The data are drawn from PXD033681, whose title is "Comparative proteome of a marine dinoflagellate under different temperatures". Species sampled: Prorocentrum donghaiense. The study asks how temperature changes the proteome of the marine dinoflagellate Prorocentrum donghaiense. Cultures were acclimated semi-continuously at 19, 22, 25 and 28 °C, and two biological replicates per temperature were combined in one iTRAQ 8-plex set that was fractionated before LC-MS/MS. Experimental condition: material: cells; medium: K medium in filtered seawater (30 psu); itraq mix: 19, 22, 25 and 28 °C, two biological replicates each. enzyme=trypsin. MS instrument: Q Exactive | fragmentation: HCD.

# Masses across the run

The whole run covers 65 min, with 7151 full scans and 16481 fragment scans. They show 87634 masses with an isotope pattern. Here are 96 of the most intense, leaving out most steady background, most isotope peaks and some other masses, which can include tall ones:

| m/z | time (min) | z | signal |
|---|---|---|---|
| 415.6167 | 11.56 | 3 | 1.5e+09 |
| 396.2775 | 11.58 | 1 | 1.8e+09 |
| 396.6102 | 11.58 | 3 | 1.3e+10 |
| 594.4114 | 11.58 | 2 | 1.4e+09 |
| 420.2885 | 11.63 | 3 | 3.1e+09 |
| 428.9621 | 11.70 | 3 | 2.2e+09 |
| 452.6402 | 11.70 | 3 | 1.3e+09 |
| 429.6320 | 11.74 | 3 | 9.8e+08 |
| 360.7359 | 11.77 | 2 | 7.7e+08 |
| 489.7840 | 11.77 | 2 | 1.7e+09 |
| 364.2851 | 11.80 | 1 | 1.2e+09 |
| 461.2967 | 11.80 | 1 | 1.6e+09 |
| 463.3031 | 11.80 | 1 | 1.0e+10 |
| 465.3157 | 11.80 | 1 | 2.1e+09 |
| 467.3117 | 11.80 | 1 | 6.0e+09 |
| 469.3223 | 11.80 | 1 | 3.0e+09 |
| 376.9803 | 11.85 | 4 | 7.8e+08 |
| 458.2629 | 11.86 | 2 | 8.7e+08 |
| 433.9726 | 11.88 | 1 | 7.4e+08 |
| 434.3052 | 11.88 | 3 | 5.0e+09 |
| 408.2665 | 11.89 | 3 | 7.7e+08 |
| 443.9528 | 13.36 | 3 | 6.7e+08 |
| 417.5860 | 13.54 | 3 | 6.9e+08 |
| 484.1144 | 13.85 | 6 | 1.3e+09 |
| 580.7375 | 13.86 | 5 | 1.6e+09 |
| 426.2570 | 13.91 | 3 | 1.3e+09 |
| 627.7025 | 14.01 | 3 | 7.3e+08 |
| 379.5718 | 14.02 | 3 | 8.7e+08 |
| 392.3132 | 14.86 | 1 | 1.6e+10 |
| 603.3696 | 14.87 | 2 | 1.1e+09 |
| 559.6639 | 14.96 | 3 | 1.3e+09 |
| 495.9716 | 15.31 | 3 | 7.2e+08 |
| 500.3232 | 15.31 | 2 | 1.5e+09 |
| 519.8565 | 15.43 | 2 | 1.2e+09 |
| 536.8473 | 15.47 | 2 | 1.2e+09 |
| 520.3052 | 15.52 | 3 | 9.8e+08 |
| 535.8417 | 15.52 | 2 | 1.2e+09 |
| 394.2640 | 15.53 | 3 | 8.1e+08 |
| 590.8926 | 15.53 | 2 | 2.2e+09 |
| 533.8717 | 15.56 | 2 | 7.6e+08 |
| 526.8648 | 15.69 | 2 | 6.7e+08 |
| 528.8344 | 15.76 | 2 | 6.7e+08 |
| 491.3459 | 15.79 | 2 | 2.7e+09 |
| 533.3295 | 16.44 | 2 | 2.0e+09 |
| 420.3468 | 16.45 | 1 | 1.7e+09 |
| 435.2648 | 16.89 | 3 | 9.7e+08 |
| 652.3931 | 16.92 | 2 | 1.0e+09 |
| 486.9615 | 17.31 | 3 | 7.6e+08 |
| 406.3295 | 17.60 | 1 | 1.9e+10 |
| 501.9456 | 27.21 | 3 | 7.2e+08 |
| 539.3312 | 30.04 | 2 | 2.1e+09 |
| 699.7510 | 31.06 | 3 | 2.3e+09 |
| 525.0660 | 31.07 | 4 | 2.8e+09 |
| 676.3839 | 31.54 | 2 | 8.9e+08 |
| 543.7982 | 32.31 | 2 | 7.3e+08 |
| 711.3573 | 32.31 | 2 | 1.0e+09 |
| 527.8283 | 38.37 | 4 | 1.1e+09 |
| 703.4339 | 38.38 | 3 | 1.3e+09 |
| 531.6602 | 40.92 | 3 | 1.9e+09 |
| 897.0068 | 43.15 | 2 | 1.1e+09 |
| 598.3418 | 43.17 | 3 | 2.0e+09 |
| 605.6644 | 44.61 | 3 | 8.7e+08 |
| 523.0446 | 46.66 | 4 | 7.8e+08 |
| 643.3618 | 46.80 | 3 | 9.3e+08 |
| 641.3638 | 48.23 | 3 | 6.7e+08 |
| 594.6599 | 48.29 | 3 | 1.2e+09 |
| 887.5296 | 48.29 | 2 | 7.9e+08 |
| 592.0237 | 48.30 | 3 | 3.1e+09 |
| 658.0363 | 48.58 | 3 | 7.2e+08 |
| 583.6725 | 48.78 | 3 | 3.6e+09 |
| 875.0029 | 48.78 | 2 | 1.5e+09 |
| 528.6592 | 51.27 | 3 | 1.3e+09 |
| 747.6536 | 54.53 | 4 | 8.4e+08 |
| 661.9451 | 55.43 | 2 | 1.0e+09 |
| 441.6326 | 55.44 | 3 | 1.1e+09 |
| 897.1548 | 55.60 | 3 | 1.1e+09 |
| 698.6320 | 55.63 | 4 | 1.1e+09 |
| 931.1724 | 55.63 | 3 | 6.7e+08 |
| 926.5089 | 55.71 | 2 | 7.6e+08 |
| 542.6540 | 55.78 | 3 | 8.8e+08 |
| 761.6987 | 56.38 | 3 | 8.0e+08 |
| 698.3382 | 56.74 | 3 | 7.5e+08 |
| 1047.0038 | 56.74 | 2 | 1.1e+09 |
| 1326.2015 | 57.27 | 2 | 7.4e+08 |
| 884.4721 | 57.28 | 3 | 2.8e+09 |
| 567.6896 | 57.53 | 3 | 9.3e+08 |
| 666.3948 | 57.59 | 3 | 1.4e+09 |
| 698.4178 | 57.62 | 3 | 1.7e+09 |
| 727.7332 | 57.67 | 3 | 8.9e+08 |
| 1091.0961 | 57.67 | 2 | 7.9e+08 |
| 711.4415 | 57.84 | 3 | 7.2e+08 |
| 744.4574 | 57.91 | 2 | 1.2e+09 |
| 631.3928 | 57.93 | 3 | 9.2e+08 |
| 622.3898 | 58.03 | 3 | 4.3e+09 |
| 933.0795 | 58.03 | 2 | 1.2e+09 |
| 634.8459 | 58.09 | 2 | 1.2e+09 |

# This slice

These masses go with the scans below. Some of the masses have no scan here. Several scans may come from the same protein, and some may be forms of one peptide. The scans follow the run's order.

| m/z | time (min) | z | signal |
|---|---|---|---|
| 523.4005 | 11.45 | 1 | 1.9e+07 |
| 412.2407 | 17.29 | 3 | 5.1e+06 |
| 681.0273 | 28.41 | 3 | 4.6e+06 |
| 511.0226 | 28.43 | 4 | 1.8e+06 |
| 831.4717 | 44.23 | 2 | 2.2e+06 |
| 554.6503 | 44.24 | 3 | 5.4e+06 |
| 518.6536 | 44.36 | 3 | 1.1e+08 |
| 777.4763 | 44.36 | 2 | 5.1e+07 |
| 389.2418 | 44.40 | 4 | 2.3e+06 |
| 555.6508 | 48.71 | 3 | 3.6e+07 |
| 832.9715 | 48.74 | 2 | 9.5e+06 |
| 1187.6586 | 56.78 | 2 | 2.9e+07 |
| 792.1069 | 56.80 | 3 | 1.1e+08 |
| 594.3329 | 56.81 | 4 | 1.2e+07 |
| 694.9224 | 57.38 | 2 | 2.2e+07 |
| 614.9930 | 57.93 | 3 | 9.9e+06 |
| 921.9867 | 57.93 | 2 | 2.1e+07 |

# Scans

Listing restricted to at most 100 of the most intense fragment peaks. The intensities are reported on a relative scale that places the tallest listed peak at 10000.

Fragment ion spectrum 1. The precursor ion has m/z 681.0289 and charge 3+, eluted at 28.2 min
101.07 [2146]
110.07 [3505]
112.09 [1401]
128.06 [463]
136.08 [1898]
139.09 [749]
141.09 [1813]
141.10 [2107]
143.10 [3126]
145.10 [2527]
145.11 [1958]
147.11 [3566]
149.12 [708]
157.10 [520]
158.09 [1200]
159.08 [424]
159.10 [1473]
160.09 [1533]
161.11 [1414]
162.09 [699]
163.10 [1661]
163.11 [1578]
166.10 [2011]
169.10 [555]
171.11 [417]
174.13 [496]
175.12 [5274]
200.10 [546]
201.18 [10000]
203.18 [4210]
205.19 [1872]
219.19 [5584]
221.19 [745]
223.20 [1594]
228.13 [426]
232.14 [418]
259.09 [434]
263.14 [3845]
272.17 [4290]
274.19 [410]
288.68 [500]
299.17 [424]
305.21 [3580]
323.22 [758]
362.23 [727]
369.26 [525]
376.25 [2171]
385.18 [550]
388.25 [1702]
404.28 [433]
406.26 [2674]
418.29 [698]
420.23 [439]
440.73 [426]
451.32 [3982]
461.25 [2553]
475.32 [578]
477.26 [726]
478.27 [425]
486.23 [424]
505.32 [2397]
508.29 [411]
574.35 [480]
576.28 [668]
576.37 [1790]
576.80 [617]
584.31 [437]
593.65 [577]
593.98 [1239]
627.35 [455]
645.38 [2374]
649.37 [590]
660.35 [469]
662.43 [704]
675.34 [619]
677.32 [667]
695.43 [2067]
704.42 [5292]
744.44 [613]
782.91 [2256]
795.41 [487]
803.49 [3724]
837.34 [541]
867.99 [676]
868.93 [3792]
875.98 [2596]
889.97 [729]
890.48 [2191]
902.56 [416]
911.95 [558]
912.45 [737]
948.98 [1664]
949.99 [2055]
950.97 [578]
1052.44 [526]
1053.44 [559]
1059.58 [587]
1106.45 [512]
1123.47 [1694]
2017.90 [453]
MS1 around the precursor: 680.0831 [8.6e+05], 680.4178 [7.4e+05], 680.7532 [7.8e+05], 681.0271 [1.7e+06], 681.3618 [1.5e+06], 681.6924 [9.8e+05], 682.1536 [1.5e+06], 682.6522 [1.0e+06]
Candidate peptides:
- (itraq8)-TVAQIVANTC(cam)TDGASAR picked at isotope +2 [fairly confident, 85%]
From: Phosphofructokinase domain-containing protein (PCOR1329_LOCUS67973, A0ABN9WJI2, Prorocentrum cordatum)
Peak labels:
101.07,immonium Q
112.09,immonium R-NH3
158.09,y1-NH3
175.12,y1
406.26,b1
461.25,y5
505.32,b2
576.28,y6
576.37,b3
677.32,y7
704.42,b4
837.34,y8
1052.44,y10
1053.44,y10 isotope
1106.45,y11-NH3
1123.47,y11

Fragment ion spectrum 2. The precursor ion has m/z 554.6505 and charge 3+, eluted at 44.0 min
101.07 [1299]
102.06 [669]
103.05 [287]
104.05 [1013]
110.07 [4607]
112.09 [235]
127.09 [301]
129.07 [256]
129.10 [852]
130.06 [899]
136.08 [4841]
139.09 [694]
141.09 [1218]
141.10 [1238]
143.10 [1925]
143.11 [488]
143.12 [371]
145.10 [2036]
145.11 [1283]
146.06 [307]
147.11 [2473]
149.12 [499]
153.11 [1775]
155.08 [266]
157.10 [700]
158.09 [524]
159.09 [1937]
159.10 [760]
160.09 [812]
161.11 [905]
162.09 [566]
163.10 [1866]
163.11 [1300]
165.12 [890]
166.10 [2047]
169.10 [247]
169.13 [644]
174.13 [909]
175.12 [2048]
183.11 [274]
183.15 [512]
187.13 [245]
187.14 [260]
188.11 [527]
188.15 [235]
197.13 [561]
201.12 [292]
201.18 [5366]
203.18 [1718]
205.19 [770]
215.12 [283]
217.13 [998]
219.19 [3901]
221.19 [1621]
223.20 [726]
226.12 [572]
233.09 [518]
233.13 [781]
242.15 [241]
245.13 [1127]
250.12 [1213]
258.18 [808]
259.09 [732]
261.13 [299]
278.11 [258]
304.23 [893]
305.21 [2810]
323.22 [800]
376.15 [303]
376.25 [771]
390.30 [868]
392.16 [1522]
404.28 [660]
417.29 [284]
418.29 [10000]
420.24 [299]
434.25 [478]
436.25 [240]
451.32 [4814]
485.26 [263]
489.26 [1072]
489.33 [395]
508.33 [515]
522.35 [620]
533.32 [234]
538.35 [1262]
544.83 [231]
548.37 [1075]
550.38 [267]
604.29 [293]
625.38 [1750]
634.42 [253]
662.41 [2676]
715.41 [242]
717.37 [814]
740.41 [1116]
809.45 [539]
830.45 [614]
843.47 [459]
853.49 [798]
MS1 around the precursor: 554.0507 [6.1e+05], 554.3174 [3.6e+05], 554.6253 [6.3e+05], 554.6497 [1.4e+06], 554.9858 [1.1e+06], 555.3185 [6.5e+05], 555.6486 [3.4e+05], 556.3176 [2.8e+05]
Candidate peptides:
- (itraq8)-LPFM(ox)IDSSK(itraq8) [fairly confident, 95%]
From: methionine synthase (PCOR1329_LOCUS54712, A0ABN9V5N9, Prorocentrum cordatum)
Peak labels:
104.05,immonium M
305.21,whole tag
376.15,int(M(ox)ID)
390.30,a1
392.16,int(PFM(ox))
418.29,b1
451.32,y1
538.35,y2
625.38,y3
634.42,a3
662.41,b3
740.41,y4
809.45,b4
853.49,y5

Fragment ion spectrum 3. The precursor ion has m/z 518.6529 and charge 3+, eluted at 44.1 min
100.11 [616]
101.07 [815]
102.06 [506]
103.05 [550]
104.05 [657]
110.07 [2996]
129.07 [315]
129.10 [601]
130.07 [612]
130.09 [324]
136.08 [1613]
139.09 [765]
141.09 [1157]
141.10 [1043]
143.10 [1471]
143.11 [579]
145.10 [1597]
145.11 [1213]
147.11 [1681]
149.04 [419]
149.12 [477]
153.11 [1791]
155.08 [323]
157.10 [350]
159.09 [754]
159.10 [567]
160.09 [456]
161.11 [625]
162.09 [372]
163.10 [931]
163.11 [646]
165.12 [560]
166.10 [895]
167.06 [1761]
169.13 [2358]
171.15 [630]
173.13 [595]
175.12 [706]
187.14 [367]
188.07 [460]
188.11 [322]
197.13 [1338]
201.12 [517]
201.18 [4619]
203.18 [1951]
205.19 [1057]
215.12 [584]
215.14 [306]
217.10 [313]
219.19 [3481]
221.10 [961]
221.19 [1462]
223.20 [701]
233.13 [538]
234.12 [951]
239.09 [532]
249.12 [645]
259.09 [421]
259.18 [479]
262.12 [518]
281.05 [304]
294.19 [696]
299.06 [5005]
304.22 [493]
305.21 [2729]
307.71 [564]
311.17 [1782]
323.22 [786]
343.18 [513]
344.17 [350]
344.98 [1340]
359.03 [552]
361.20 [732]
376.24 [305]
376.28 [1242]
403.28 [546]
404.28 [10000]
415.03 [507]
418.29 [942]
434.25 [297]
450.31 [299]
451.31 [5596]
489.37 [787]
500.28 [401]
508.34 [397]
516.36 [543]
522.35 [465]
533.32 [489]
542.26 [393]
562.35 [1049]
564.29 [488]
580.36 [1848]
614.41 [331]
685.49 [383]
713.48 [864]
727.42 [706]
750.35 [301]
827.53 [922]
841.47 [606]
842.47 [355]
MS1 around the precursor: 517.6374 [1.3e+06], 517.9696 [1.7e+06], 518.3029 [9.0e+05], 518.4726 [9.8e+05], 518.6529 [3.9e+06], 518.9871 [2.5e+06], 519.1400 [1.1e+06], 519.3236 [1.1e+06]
Candidate peptides:
- (itraq8)-VLPVNFEK(itraq8) [confident, 99%]
From: SUI1 domain-containing protein (PCOR1329_LOCUS45220, A0ABN9U670, Prorocentrum cordatum)
Peak labels:
102.06,immonium E
305.21,whole tag
311.17,int(PVN)
376.28,a1
404.28,b1
451.31,y1
489.37,a2
562.35,y2-H2O
580.36,y2
614.41,b3
685.49,a4
713.48,b4
727.42,y3
827.53,b5
841.47,y4

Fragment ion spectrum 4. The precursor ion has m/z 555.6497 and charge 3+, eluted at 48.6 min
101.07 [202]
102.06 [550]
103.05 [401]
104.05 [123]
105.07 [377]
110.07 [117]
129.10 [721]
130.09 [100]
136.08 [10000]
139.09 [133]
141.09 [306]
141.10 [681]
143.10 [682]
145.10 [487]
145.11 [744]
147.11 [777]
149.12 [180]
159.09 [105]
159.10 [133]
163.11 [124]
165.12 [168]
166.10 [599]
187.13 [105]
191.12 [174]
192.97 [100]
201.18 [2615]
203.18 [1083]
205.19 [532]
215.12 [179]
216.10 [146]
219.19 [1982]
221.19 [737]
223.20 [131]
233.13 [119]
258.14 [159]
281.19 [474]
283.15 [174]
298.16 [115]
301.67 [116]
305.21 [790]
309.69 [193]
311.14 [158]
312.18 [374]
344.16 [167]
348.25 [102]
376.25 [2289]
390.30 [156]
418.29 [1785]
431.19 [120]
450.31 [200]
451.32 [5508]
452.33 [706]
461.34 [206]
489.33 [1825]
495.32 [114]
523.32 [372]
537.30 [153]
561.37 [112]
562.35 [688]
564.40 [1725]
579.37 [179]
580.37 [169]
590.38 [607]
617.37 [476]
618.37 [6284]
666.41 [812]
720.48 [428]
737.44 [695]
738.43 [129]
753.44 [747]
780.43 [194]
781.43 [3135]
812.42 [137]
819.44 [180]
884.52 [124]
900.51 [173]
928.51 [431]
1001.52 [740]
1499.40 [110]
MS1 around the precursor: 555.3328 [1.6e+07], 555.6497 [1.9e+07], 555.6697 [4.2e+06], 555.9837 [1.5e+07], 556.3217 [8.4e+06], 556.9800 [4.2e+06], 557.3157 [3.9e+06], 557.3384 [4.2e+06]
Candidate peptides:
- (itraq8)-LAEYFASQK(itraq8) [fairly confident, 90%]
From: Phosphofructokinase domain-containing protein (PCOR1329_LOCUS67973, A0ABN9WJI2, Prorocentrum cordatum)
Peak labels:
101.07,immonium Q
102.06,immonium E
136.08,immonium Y
216.10,int(SQ)
305.21,whole tag
311.14,int(YF)
390.30,a1
418.29,b1
451.32,y1
461.34,a2
489.33,b2
562.35,y2-NH3
579.37,y2
590.38,a3
618.37,b3
666.41,y3
737.44,y4
753.44,a4
781.43,b4
884.52,y5
928.51,b5

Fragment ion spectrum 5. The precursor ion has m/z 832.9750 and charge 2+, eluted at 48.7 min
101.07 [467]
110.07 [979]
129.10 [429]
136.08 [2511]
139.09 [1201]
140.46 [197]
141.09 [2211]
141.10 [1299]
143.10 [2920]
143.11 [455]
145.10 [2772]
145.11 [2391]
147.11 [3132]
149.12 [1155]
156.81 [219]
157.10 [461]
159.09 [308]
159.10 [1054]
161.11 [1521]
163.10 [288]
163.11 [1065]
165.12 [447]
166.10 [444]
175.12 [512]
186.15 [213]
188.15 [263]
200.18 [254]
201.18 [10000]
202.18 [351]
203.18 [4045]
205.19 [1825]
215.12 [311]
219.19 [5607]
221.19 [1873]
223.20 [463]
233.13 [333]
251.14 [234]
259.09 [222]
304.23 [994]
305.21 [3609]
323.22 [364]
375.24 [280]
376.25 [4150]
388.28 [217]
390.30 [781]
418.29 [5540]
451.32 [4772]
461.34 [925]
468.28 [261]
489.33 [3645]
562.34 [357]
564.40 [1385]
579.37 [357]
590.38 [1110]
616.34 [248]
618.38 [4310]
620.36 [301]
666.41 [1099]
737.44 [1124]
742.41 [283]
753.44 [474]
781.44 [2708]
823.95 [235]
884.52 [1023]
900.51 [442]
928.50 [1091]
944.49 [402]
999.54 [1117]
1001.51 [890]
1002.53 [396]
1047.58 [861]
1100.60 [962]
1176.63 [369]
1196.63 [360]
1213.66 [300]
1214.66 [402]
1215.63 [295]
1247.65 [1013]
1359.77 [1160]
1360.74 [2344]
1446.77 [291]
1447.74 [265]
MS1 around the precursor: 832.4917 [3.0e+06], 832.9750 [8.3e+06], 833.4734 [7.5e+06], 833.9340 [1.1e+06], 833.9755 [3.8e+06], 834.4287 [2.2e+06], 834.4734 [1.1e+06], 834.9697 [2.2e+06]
Same neutral mass as scan 4, in a different charge state and at about the same time. Shared peaks include scan 4's b3, b4, b5, y1, y2, y3, y4 and y5.
Candidate peptides:
- (itraq8)-LAEYFASQK(itraq8) [confident, 99%]
From: Phosphofructokinase domain-containing protein (PCOR1329_LOCUS67973, A0ABN9WJI2, Prorocentrum cordatum)
Peak labels:
101.07,immonium Q
136.08,immonium Y
305.21,whole tag
390.30,a1
418.29,b1
451.32,y1
461.34,a2
489.33,b2
562.34,y2-NH3
579.37,y2
590.38,a3
618.38,b3
666.41,y3
737.44,y4
753.44,a4
781.44,b4
884.52,y5
900.51,a5
928.50,b5
999.54,b6
1047.58,y6
1176.63,y7
1196.63,b8-H2O
1214.66,b8
1247.65,y8

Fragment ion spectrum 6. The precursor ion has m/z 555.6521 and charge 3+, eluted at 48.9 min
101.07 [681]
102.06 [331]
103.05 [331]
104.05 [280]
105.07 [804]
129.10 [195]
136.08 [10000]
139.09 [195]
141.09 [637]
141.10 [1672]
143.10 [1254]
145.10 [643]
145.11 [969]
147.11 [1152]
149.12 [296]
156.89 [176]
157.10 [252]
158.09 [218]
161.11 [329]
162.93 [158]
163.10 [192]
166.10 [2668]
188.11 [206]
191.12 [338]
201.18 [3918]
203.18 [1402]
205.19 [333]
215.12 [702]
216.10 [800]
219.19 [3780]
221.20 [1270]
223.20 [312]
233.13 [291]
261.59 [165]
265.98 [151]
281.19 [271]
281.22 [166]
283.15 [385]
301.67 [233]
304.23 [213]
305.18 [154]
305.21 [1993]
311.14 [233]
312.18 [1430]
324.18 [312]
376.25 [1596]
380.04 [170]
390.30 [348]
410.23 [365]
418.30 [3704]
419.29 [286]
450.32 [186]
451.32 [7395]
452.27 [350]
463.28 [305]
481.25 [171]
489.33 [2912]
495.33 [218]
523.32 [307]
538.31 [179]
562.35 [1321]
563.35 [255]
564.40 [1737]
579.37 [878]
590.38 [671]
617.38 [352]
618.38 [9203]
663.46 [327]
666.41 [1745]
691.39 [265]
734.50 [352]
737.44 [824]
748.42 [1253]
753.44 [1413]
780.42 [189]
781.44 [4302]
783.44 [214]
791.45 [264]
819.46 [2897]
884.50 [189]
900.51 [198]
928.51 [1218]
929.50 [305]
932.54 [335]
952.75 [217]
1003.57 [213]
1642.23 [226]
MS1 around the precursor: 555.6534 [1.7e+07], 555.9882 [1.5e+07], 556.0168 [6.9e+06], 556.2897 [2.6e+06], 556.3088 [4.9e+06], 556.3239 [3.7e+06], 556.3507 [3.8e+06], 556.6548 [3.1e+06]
The same neutral mass as scan 5, at another charge and at about the same time. The peaks in common include that scan's b2, b3, b4, b5, y1, y2, y3 and y4.
Candidate peptides:
- (itraq8)-LAEYFASQK(itraq8) [confident, 99%]
From: Phosphofructokinase domain-containing protein (PCOR1329_LOCUS67973, A0ABN9WJI2, Prorocentrum cordatum)
Peak labels:
101.07,immonium Q
102.06,immonium E
136.08,immonium Y
216.10,int(SQ)
283.15,int(YF-CO)
305.21,whole tag
311.14,int(YF)
390.30,a1
418.30,b1
451.32,y1
489.33,b2
562.35,y2-NH3
579.37,y2
590.38,a3
618.38,b3
666.41,y3
737.44,y4
753.44,a4
781.44,b4
900.51,a5
928.51,b5

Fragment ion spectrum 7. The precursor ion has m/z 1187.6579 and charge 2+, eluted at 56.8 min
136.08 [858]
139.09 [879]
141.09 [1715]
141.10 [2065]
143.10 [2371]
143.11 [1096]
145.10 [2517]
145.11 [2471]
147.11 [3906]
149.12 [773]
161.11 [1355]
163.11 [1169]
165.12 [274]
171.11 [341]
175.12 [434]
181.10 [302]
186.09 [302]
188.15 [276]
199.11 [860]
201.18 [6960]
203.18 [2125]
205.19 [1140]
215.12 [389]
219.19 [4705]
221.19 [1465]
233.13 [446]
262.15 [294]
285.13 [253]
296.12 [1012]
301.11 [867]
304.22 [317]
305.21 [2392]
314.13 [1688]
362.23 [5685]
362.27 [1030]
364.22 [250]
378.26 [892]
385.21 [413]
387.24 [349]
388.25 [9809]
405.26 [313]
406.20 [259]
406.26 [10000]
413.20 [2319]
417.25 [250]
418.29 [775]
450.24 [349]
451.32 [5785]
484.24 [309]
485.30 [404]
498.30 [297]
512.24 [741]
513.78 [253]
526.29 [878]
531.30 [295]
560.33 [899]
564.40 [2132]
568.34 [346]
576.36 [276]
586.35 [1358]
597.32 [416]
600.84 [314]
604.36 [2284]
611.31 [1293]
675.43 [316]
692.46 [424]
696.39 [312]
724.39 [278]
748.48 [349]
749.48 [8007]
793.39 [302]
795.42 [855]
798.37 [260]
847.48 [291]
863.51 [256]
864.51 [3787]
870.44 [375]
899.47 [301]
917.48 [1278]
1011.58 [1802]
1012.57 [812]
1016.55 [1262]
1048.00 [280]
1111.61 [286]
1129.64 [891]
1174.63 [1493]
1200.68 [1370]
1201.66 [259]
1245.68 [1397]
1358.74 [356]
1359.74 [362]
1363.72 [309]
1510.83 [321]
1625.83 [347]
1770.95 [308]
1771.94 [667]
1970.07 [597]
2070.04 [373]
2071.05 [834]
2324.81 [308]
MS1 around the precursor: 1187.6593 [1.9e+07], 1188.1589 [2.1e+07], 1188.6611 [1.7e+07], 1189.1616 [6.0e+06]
Candidate peptides:
- (itraq8)-TPTPSEVLAYFN(deam)GQLK(itraq8) [confident, 99%]
From: methionine synthase (PCOR1329_LOCUS54712, A0ABN9V5N9, Prorocentrum cordatum)
Peak labels:
136.08,immonium Y
296.12,int(PSE-H2O)
301.11,int(N(deam)GQ)
305.21,whole tag
314.13,int(PSE)
378.26,a1
406.26,b1
413.20,int(PSEV)
451.32,y1
485.30,b2-H2O
512.24,int(PTPSE)
526.29,int(PSEVL)
564.40,y2
576.36,a3
586.35,b3-H2O
597.32,int(PSEVLA)
604.36,b3
675.43,y3-NH3
692.46,y3
749.48,y4
847.48,y5-NH3
864.51,y5
899.47,b6-H2O
917.48,b6
1011.58,y6
1016.55,b7
1111.61,b8-H2O
1129.64,b8
1174.63,y7
1200.68,b9
1245.68,y8
1358.74,y9
1359.74,y9 isotope
1363.72,b10
1625.83,b12
1770.95,y13

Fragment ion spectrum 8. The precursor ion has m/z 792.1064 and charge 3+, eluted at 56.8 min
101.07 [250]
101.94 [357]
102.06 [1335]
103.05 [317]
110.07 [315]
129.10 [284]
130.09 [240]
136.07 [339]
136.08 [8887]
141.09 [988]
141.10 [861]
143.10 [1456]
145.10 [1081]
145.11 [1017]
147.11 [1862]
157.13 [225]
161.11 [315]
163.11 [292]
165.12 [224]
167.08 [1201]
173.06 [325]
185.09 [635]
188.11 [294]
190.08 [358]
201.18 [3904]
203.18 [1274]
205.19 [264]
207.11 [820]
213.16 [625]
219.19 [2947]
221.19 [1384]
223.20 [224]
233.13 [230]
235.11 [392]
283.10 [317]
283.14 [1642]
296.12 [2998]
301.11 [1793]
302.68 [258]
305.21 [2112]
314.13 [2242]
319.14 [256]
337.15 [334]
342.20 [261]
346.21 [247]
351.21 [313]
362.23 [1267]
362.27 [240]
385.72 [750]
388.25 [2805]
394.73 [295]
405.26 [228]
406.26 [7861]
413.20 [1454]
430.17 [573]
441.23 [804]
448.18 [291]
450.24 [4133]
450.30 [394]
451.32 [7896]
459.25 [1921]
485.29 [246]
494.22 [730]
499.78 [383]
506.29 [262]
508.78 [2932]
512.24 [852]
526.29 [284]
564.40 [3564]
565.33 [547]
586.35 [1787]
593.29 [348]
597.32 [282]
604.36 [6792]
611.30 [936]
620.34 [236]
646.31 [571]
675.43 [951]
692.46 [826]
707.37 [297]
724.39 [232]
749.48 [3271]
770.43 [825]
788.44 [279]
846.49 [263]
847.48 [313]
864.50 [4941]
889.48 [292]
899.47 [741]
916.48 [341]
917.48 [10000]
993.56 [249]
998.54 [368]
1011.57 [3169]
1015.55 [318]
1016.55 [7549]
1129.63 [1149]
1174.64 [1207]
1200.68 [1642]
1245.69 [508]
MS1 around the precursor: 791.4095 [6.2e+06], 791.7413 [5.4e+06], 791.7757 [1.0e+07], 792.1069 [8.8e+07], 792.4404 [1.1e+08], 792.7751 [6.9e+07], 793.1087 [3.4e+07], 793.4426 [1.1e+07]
Same neutral mass as scan 7, at another charge and at about the same time. Recurring here: scan 7's b9, y1, y2, y3, y4, y5, y6 and y7.
Candidate peptides:
- (itraq8)-TPTPSEVLAYFN(deam)GQLK(itraq8) [confident, 99%]
From: methionine synthase (PCOR1329_LOCUS54712, A0ABN9V5N9, Prorocentrum cordatum)
Peak labels:
101.07,immonium Q
102.06,immonium E
136.08,immonium Y
167.08,int(PS-H2O)
173.06,int(N(deam)G)
185.09,int(PS)
207.11,int(AY-CO)
213.16,int(VL)
235.11,int(AY)
296.12,int(PSE-H2O)
301.11,int(N(deam)GQ)
305.21,whole tag
314.13,int(PSE)
406.26,b1
413.20,int(PSEV)
448.18,int(FN(deam)GQ)
451.32,y1
506.29,y6++
512.24,int(PTPSE)
526.29,int(PSEVL)
564.40,y2
586.35,b3-H2O
597.32,int(PSEVLA)
604.36,b3
611.30,int(PTPSEV)
675.43,y3-NH3
692.46,y3
749.48,y4
770.43,b5-H2O
788.44,b5
847.48,y5-NH3
864.50,y5
899.47,b6-H2O
917.48,b6
998.54,b7-H2O
1011.57,y6
1016.55,b7
1129.63,b8
1174.64,y7
1200.68,b9

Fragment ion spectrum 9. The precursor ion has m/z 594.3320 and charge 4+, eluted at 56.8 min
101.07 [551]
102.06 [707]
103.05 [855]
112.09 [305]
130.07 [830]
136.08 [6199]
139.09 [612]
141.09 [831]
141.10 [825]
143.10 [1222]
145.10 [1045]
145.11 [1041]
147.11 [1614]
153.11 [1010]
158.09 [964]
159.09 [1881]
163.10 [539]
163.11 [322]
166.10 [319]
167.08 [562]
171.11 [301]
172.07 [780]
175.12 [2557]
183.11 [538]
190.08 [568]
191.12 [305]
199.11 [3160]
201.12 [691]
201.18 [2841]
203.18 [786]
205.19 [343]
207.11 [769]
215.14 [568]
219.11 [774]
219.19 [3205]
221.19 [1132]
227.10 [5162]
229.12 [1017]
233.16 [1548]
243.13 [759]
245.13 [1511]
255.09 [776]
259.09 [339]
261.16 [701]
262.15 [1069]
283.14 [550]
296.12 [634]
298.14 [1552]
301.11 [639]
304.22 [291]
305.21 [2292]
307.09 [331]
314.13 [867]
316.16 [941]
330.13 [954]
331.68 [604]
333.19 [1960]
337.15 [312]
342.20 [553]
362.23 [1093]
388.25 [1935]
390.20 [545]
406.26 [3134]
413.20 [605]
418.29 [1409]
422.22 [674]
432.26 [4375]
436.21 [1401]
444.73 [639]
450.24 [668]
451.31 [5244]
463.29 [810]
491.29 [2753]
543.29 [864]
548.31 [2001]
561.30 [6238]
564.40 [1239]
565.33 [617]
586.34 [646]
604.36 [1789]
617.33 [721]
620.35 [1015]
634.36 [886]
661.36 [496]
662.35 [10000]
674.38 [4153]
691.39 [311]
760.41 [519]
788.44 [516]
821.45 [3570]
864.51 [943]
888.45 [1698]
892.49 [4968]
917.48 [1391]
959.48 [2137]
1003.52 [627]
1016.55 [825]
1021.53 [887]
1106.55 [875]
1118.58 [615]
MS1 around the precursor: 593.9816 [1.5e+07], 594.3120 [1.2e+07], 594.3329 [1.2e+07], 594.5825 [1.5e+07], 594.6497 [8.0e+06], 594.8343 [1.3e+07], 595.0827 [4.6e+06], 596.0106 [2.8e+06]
Same neutral mass as scan 8, at another charge and at about the same time. Recurring here: scan 8's b1, b3, b5, b6, b7, y1, y2 and y5.
Candidate peptides:
- (itraq8)-TPTPSEVLAYFN(deam)GQLK(itraq8) [leaning, 70%]
From: methionine synthase (PCOR1329_LOCUS54712, A0ABN9V5N9, Prorocentrum cordatum), if the peptide is right
Peak labels:
101.07,immonium Q
102.06,immonium E
136.08,immonium Y
305.21,whole tag
406.26,b1
451.31,y1
564.40,y2
586.34,b3-H2O
604.36,b3
788.44,b5
864.51,y5
917.48,b6
1016.55,b7

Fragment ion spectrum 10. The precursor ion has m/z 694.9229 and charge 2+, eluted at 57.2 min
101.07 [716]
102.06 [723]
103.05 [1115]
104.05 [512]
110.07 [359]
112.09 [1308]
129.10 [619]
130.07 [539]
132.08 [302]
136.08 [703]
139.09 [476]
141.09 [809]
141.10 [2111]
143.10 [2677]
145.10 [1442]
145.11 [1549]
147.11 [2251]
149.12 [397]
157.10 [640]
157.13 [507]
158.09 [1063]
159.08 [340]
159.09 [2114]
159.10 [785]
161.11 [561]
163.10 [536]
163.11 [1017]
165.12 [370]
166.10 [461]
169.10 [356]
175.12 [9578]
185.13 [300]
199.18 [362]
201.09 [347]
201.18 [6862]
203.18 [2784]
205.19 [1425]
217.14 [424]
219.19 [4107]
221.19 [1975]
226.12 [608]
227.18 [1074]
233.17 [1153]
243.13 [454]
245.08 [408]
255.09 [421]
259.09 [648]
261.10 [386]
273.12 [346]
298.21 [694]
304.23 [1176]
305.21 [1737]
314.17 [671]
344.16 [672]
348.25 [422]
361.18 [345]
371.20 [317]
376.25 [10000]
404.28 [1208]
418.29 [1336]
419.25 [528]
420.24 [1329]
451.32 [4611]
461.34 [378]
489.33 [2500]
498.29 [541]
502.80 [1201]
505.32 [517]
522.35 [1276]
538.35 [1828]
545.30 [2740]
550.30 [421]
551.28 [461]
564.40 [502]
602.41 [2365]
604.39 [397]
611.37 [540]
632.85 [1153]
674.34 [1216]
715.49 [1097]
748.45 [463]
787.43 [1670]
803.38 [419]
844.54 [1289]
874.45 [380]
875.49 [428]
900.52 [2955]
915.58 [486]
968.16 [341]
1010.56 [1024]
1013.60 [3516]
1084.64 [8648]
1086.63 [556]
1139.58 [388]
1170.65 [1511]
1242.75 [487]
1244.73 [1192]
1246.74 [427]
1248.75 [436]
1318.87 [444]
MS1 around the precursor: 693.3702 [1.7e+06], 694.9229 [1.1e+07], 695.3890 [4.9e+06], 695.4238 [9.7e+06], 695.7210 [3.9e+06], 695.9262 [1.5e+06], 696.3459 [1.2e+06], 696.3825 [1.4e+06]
Candidate peptides:
- (itraq8)-AILLEALADR [confident, 99%]
From: methionine synthase (PCOR1329_LOCUS54712, A0ABN9V5N9, Prorocentrum cordatum)
Peak labels:
102.06,immonium E
112.09,immonium R-NH3
158.09,y1-NH3
175.12,y1
273.12,y2-NH3
305.21,whole tag
314.17,int(LEA)
344.16,y3-NH3
348.25,a1
361.18,y3
376.25,b1
461.34,a2
489.33,b2
498.29,y9-H2O++
545.30,y5
602.41,b3
674.34,y6
787.43,y7
844.54,b5
900.52,y8
915.58,b6
1013.60,y9

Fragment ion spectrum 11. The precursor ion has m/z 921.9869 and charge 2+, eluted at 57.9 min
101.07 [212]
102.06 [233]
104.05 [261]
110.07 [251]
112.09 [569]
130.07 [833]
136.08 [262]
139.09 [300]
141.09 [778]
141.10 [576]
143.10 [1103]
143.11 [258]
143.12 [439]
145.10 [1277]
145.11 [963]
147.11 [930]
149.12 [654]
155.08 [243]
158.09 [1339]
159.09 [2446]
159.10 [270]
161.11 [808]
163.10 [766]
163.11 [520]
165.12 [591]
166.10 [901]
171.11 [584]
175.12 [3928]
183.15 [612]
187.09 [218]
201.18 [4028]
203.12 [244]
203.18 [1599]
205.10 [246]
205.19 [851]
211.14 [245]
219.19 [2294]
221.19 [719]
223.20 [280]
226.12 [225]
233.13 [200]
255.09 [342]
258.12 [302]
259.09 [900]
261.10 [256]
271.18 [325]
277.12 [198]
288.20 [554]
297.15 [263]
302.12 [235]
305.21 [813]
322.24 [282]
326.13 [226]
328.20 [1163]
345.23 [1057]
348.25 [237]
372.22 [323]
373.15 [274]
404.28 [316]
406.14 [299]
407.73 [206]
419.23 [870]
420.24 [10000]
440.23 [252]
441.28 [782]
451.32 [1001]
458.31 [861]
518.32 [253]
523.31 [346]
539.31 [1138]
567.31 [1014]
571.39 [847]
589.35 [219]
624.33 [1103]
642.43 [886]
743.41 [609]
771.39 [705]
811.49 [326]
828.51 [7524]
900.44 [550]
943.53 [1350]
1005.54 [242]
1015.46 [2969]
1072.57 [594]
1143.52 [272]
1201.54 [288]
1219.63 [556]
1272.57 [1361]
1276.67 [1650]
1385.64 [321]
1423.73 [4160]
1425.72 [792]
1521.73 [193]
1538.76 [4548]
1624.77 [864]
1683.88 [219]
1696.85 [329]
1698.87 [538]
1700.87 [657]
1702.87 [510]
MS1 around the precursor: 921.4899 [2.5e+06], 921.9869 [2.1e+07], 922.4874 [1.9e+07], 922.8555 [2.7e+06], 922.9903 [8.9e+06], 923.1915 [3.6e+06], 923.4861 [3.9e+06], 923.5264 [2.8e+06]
Candidate peptides:
- (itraq8)-DFGFEDWALLGLR [confident, 99%]
From: B30.2/SPRY domain-containing protein (PCOR1329_LOCUS28676, A0ABN9SCY6, Prorocentrum cordatum)
Peak labels:
102.06,immonium E
112.09,immonium R-NH3
143.12,int(LG-CO)
158.09,y1-NH3
159.09,immonium W
171.11,int(LG)
175.12,y1
205.10,int(FG)
258.12,int(WA)
271.18,y2-NH3
277.12,int(FE)
288.20,y2
305.21,whole tag
328.20,y3-NH3
345.23,y3
373.15,int(DWA)
420.24,b1
441.28,y4-NH3
458.31,y4
539.31,a2
567.31,b2
571.39,y5
624.33,b3
642.43,y6
743.41,a4
771.39,b4
811.49,y7-NH3
828.51,y7
900.44,b5
943.53,y8
1015.46,b6
1072.57,y9
1201.54,b7
1219.63,y10
1272.57,b8
1276.67,y11
1423.73,y12

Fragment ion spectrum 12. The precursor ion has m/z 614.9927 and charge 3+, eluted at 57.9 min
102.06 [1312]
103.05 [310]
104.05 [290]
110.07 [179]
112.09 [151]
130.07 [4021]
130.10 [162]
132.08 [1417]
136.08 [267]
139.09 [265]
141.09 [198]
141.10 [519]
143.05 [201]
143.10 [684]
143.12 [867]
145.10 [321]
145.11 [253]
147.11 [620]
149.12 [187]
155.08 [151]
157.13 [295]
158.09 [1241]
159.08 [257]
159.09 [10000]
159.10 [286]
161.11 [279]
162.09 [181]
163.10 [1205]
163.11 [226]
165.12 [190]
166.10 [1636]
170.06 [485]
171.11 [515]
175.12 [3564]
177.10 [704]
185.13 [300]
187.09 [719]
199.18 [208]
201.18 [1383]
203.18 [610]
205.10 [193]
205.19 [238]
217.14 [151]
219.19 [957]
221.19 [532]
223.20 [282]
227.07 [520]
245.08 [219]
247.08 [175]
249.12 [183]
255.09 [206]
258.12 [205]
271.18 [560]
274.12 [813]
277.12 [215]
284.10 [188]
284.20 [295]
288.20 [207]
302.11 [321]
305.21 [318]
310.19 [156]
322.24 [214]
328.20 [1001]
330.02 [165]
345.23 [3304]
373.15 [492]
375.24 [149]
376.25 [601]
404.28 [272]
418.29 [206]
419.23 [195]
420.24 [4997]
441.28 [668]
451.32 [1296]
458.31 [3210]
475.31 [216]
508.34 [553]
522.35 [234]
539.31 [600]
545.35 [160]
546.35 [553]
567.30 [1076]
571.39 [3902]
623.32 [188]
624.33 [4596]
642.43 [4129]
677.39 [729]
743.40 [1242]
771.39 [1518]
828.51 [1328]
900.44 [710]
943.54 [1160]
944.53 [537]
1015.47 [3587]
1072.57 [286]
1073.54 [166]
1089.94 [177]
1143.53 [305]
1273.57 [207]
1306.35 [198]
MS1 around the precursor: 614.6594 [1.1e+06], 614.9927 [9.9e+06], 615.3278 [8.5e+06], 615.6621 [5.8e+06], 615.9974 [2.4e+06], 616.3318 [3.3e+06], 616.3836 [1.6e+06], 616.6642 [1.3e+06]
Same neutral mass as scan 11, in a different charge state and at about the same time. Shared peaks include that scan's y2, y3, y4, y5, y6, y7, y8 and y9.
Candidate peptides:
- (itraq8)-DFGFEDWALLGLR [confident, 99%]
From: B30.2/SPRY domain-containing protein (PCOR1329_LOCUS28676, A0ABN9SCY6, Prorocentrum cordatum)
Peak labels:
102.06,immonium E
112.09,immonium R-NH3
143.12,int(LG-CO)
157.13,int(AL-CO)
158.09,y1-NH3
159.09,immonium W
171.11,int(LG)
175.12,y1
177.10,int(FG-CO)
185.13,int(AL)
205.10,int(FG)
227.07,int(ED-H2O)
245.08,int(ED)
249.12,int(FE-CO)
258.12,int(WA)
271.18,y2-NH3
274.12,int(DW-CO)
277.12,int(FE)
284.20,int(LLG)
288.20,y2
302.11,int(DW)
305.21,whole tag
328.20,y3-NH3
345.23,y3
373.15,int(DWA)
420.24,b1
441.28,y4-NH3
458.31,y4
539.31,a2
567.30,b2
571.39,y5
624.33,b3
642.43,y6
771.39,b4
828.51,y7
900.44,b5
943.54,y8
1015.47,b6
1072.57,y9

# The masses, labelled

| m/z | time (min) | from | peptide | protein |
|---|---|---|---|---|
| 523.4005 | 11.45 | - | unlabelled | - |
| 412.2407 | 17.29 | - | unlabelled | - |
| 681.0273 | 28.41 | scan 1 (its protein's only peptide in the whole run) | (itraq8)-TVAQIVANTC(cam)TDGASAR picked at isotope +2 | Phosphofructokinase domain-containing protein (A0ABN9WJI2) (rests on one peptide) |
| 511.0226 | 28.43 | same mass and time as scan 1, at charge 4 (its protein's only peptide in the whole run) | (itraq8)-TVAQIVANTC(cam)TDGASAR picked at isotope +2 | Phosphofructokinase domain-containing protein (A0ABN9WJI2) (rests on one peptide) |
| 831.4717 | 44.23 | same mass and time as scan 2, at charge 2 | (itraq8)-LPFM(ox)IDSSK(itraq8) | methionine synthase (A0ABN9V5N9) |
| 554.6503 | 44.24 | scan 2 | (itraq8)-LPFM(ox)IDSSK(itraq8) | methionine synthase (A0ABN9V5N9) |
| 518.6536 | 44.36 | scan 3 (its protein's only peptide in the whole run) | (itraq8)-VLPVNFEK(itraq8) | SUI1 domain-containing protein (A0ABN9U670) (rests on one peptide) |
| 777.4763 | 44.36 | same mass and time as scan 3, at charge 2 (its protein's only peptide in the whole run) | (itraq8)-VLPVNFEK(itraq8) | SUI1 domain-containing protein (A0ABN9U670) (rests on one peptide) |
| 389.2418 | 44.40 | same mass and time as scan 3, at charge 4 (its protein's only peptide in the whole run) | (itraq8)-VLPVNFEK(itraq8) | SUI1 domain-containing protein (A0ABN9U670) (rests on one peptide) |
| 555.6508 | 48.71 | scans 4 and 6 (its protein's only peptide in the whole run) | (itraq8)-LAEYFASQK(itraq8) | Phosphofructokinase domain-containing protein (A0ABN9WJI2) (rests on one peptide) |
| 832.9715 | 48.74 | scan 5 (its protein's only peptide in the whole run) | (itraq8)-LAEYFASQK(itraq8) | Phosphofructokinase domain-containing protein (A0ABN9WJI2) (rests on one peptide) |
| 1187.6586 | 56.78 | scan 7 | (itraq8)-TPTPSEVLAYFN(deam)GQLK(itraq8) | methionine synthase (A0ABN9V5N9) |
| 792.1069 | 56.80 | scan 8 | (itraq8)-TPTPSEVLAYFN(deam)GQLK(itraq8) | methionine synthase (A0ABN9V5N9) |
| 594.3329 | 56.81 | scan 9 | (itraq8)-TPTPSEVLAYFN(deam)GQLK(itraq8) (uncertain) | methionine synthase (A0ABN9V5N9), if the peptide is right |
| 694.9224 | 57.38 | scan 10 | (itraq8)-AILLEALADR | methionine synthase (A0ABN9V5N9) |
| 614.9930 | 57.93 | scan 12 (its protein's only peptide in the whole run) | (itraq8)-DFGFEDWALLGLR | B30.2/SPRY domain-containing protein (A0ABN9SCY6) (rests on one peptide) |
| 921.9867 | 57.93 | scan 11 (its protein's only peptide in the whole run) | (itraq8)-DFGFEDWALLGLR | B30.2/SPRY domain-containing protein (A0ABN9SCY6) (rests on one peptide) |

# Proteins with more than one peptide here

- Scans 1, 4, 5 and 6: 2 peptides of Phosphofructokinase domain-containing protein (PCOR1329_LOCUS67973, A0ABN9WJI2, Prorocentrum cordatum). These scans cover residues 67-75 and 108-124 of its 172 residues.
- Scans 2, 7, 8 and 10: 3 peptides of methionine synthase (PCOR1329_LOCUS54712, A0ABN9V5N9, Prorocentrum cordatum). These scans cover residues 72-87, 514-522 and 2651-2660 of its 2797 residues. Scan 9 may belong here too.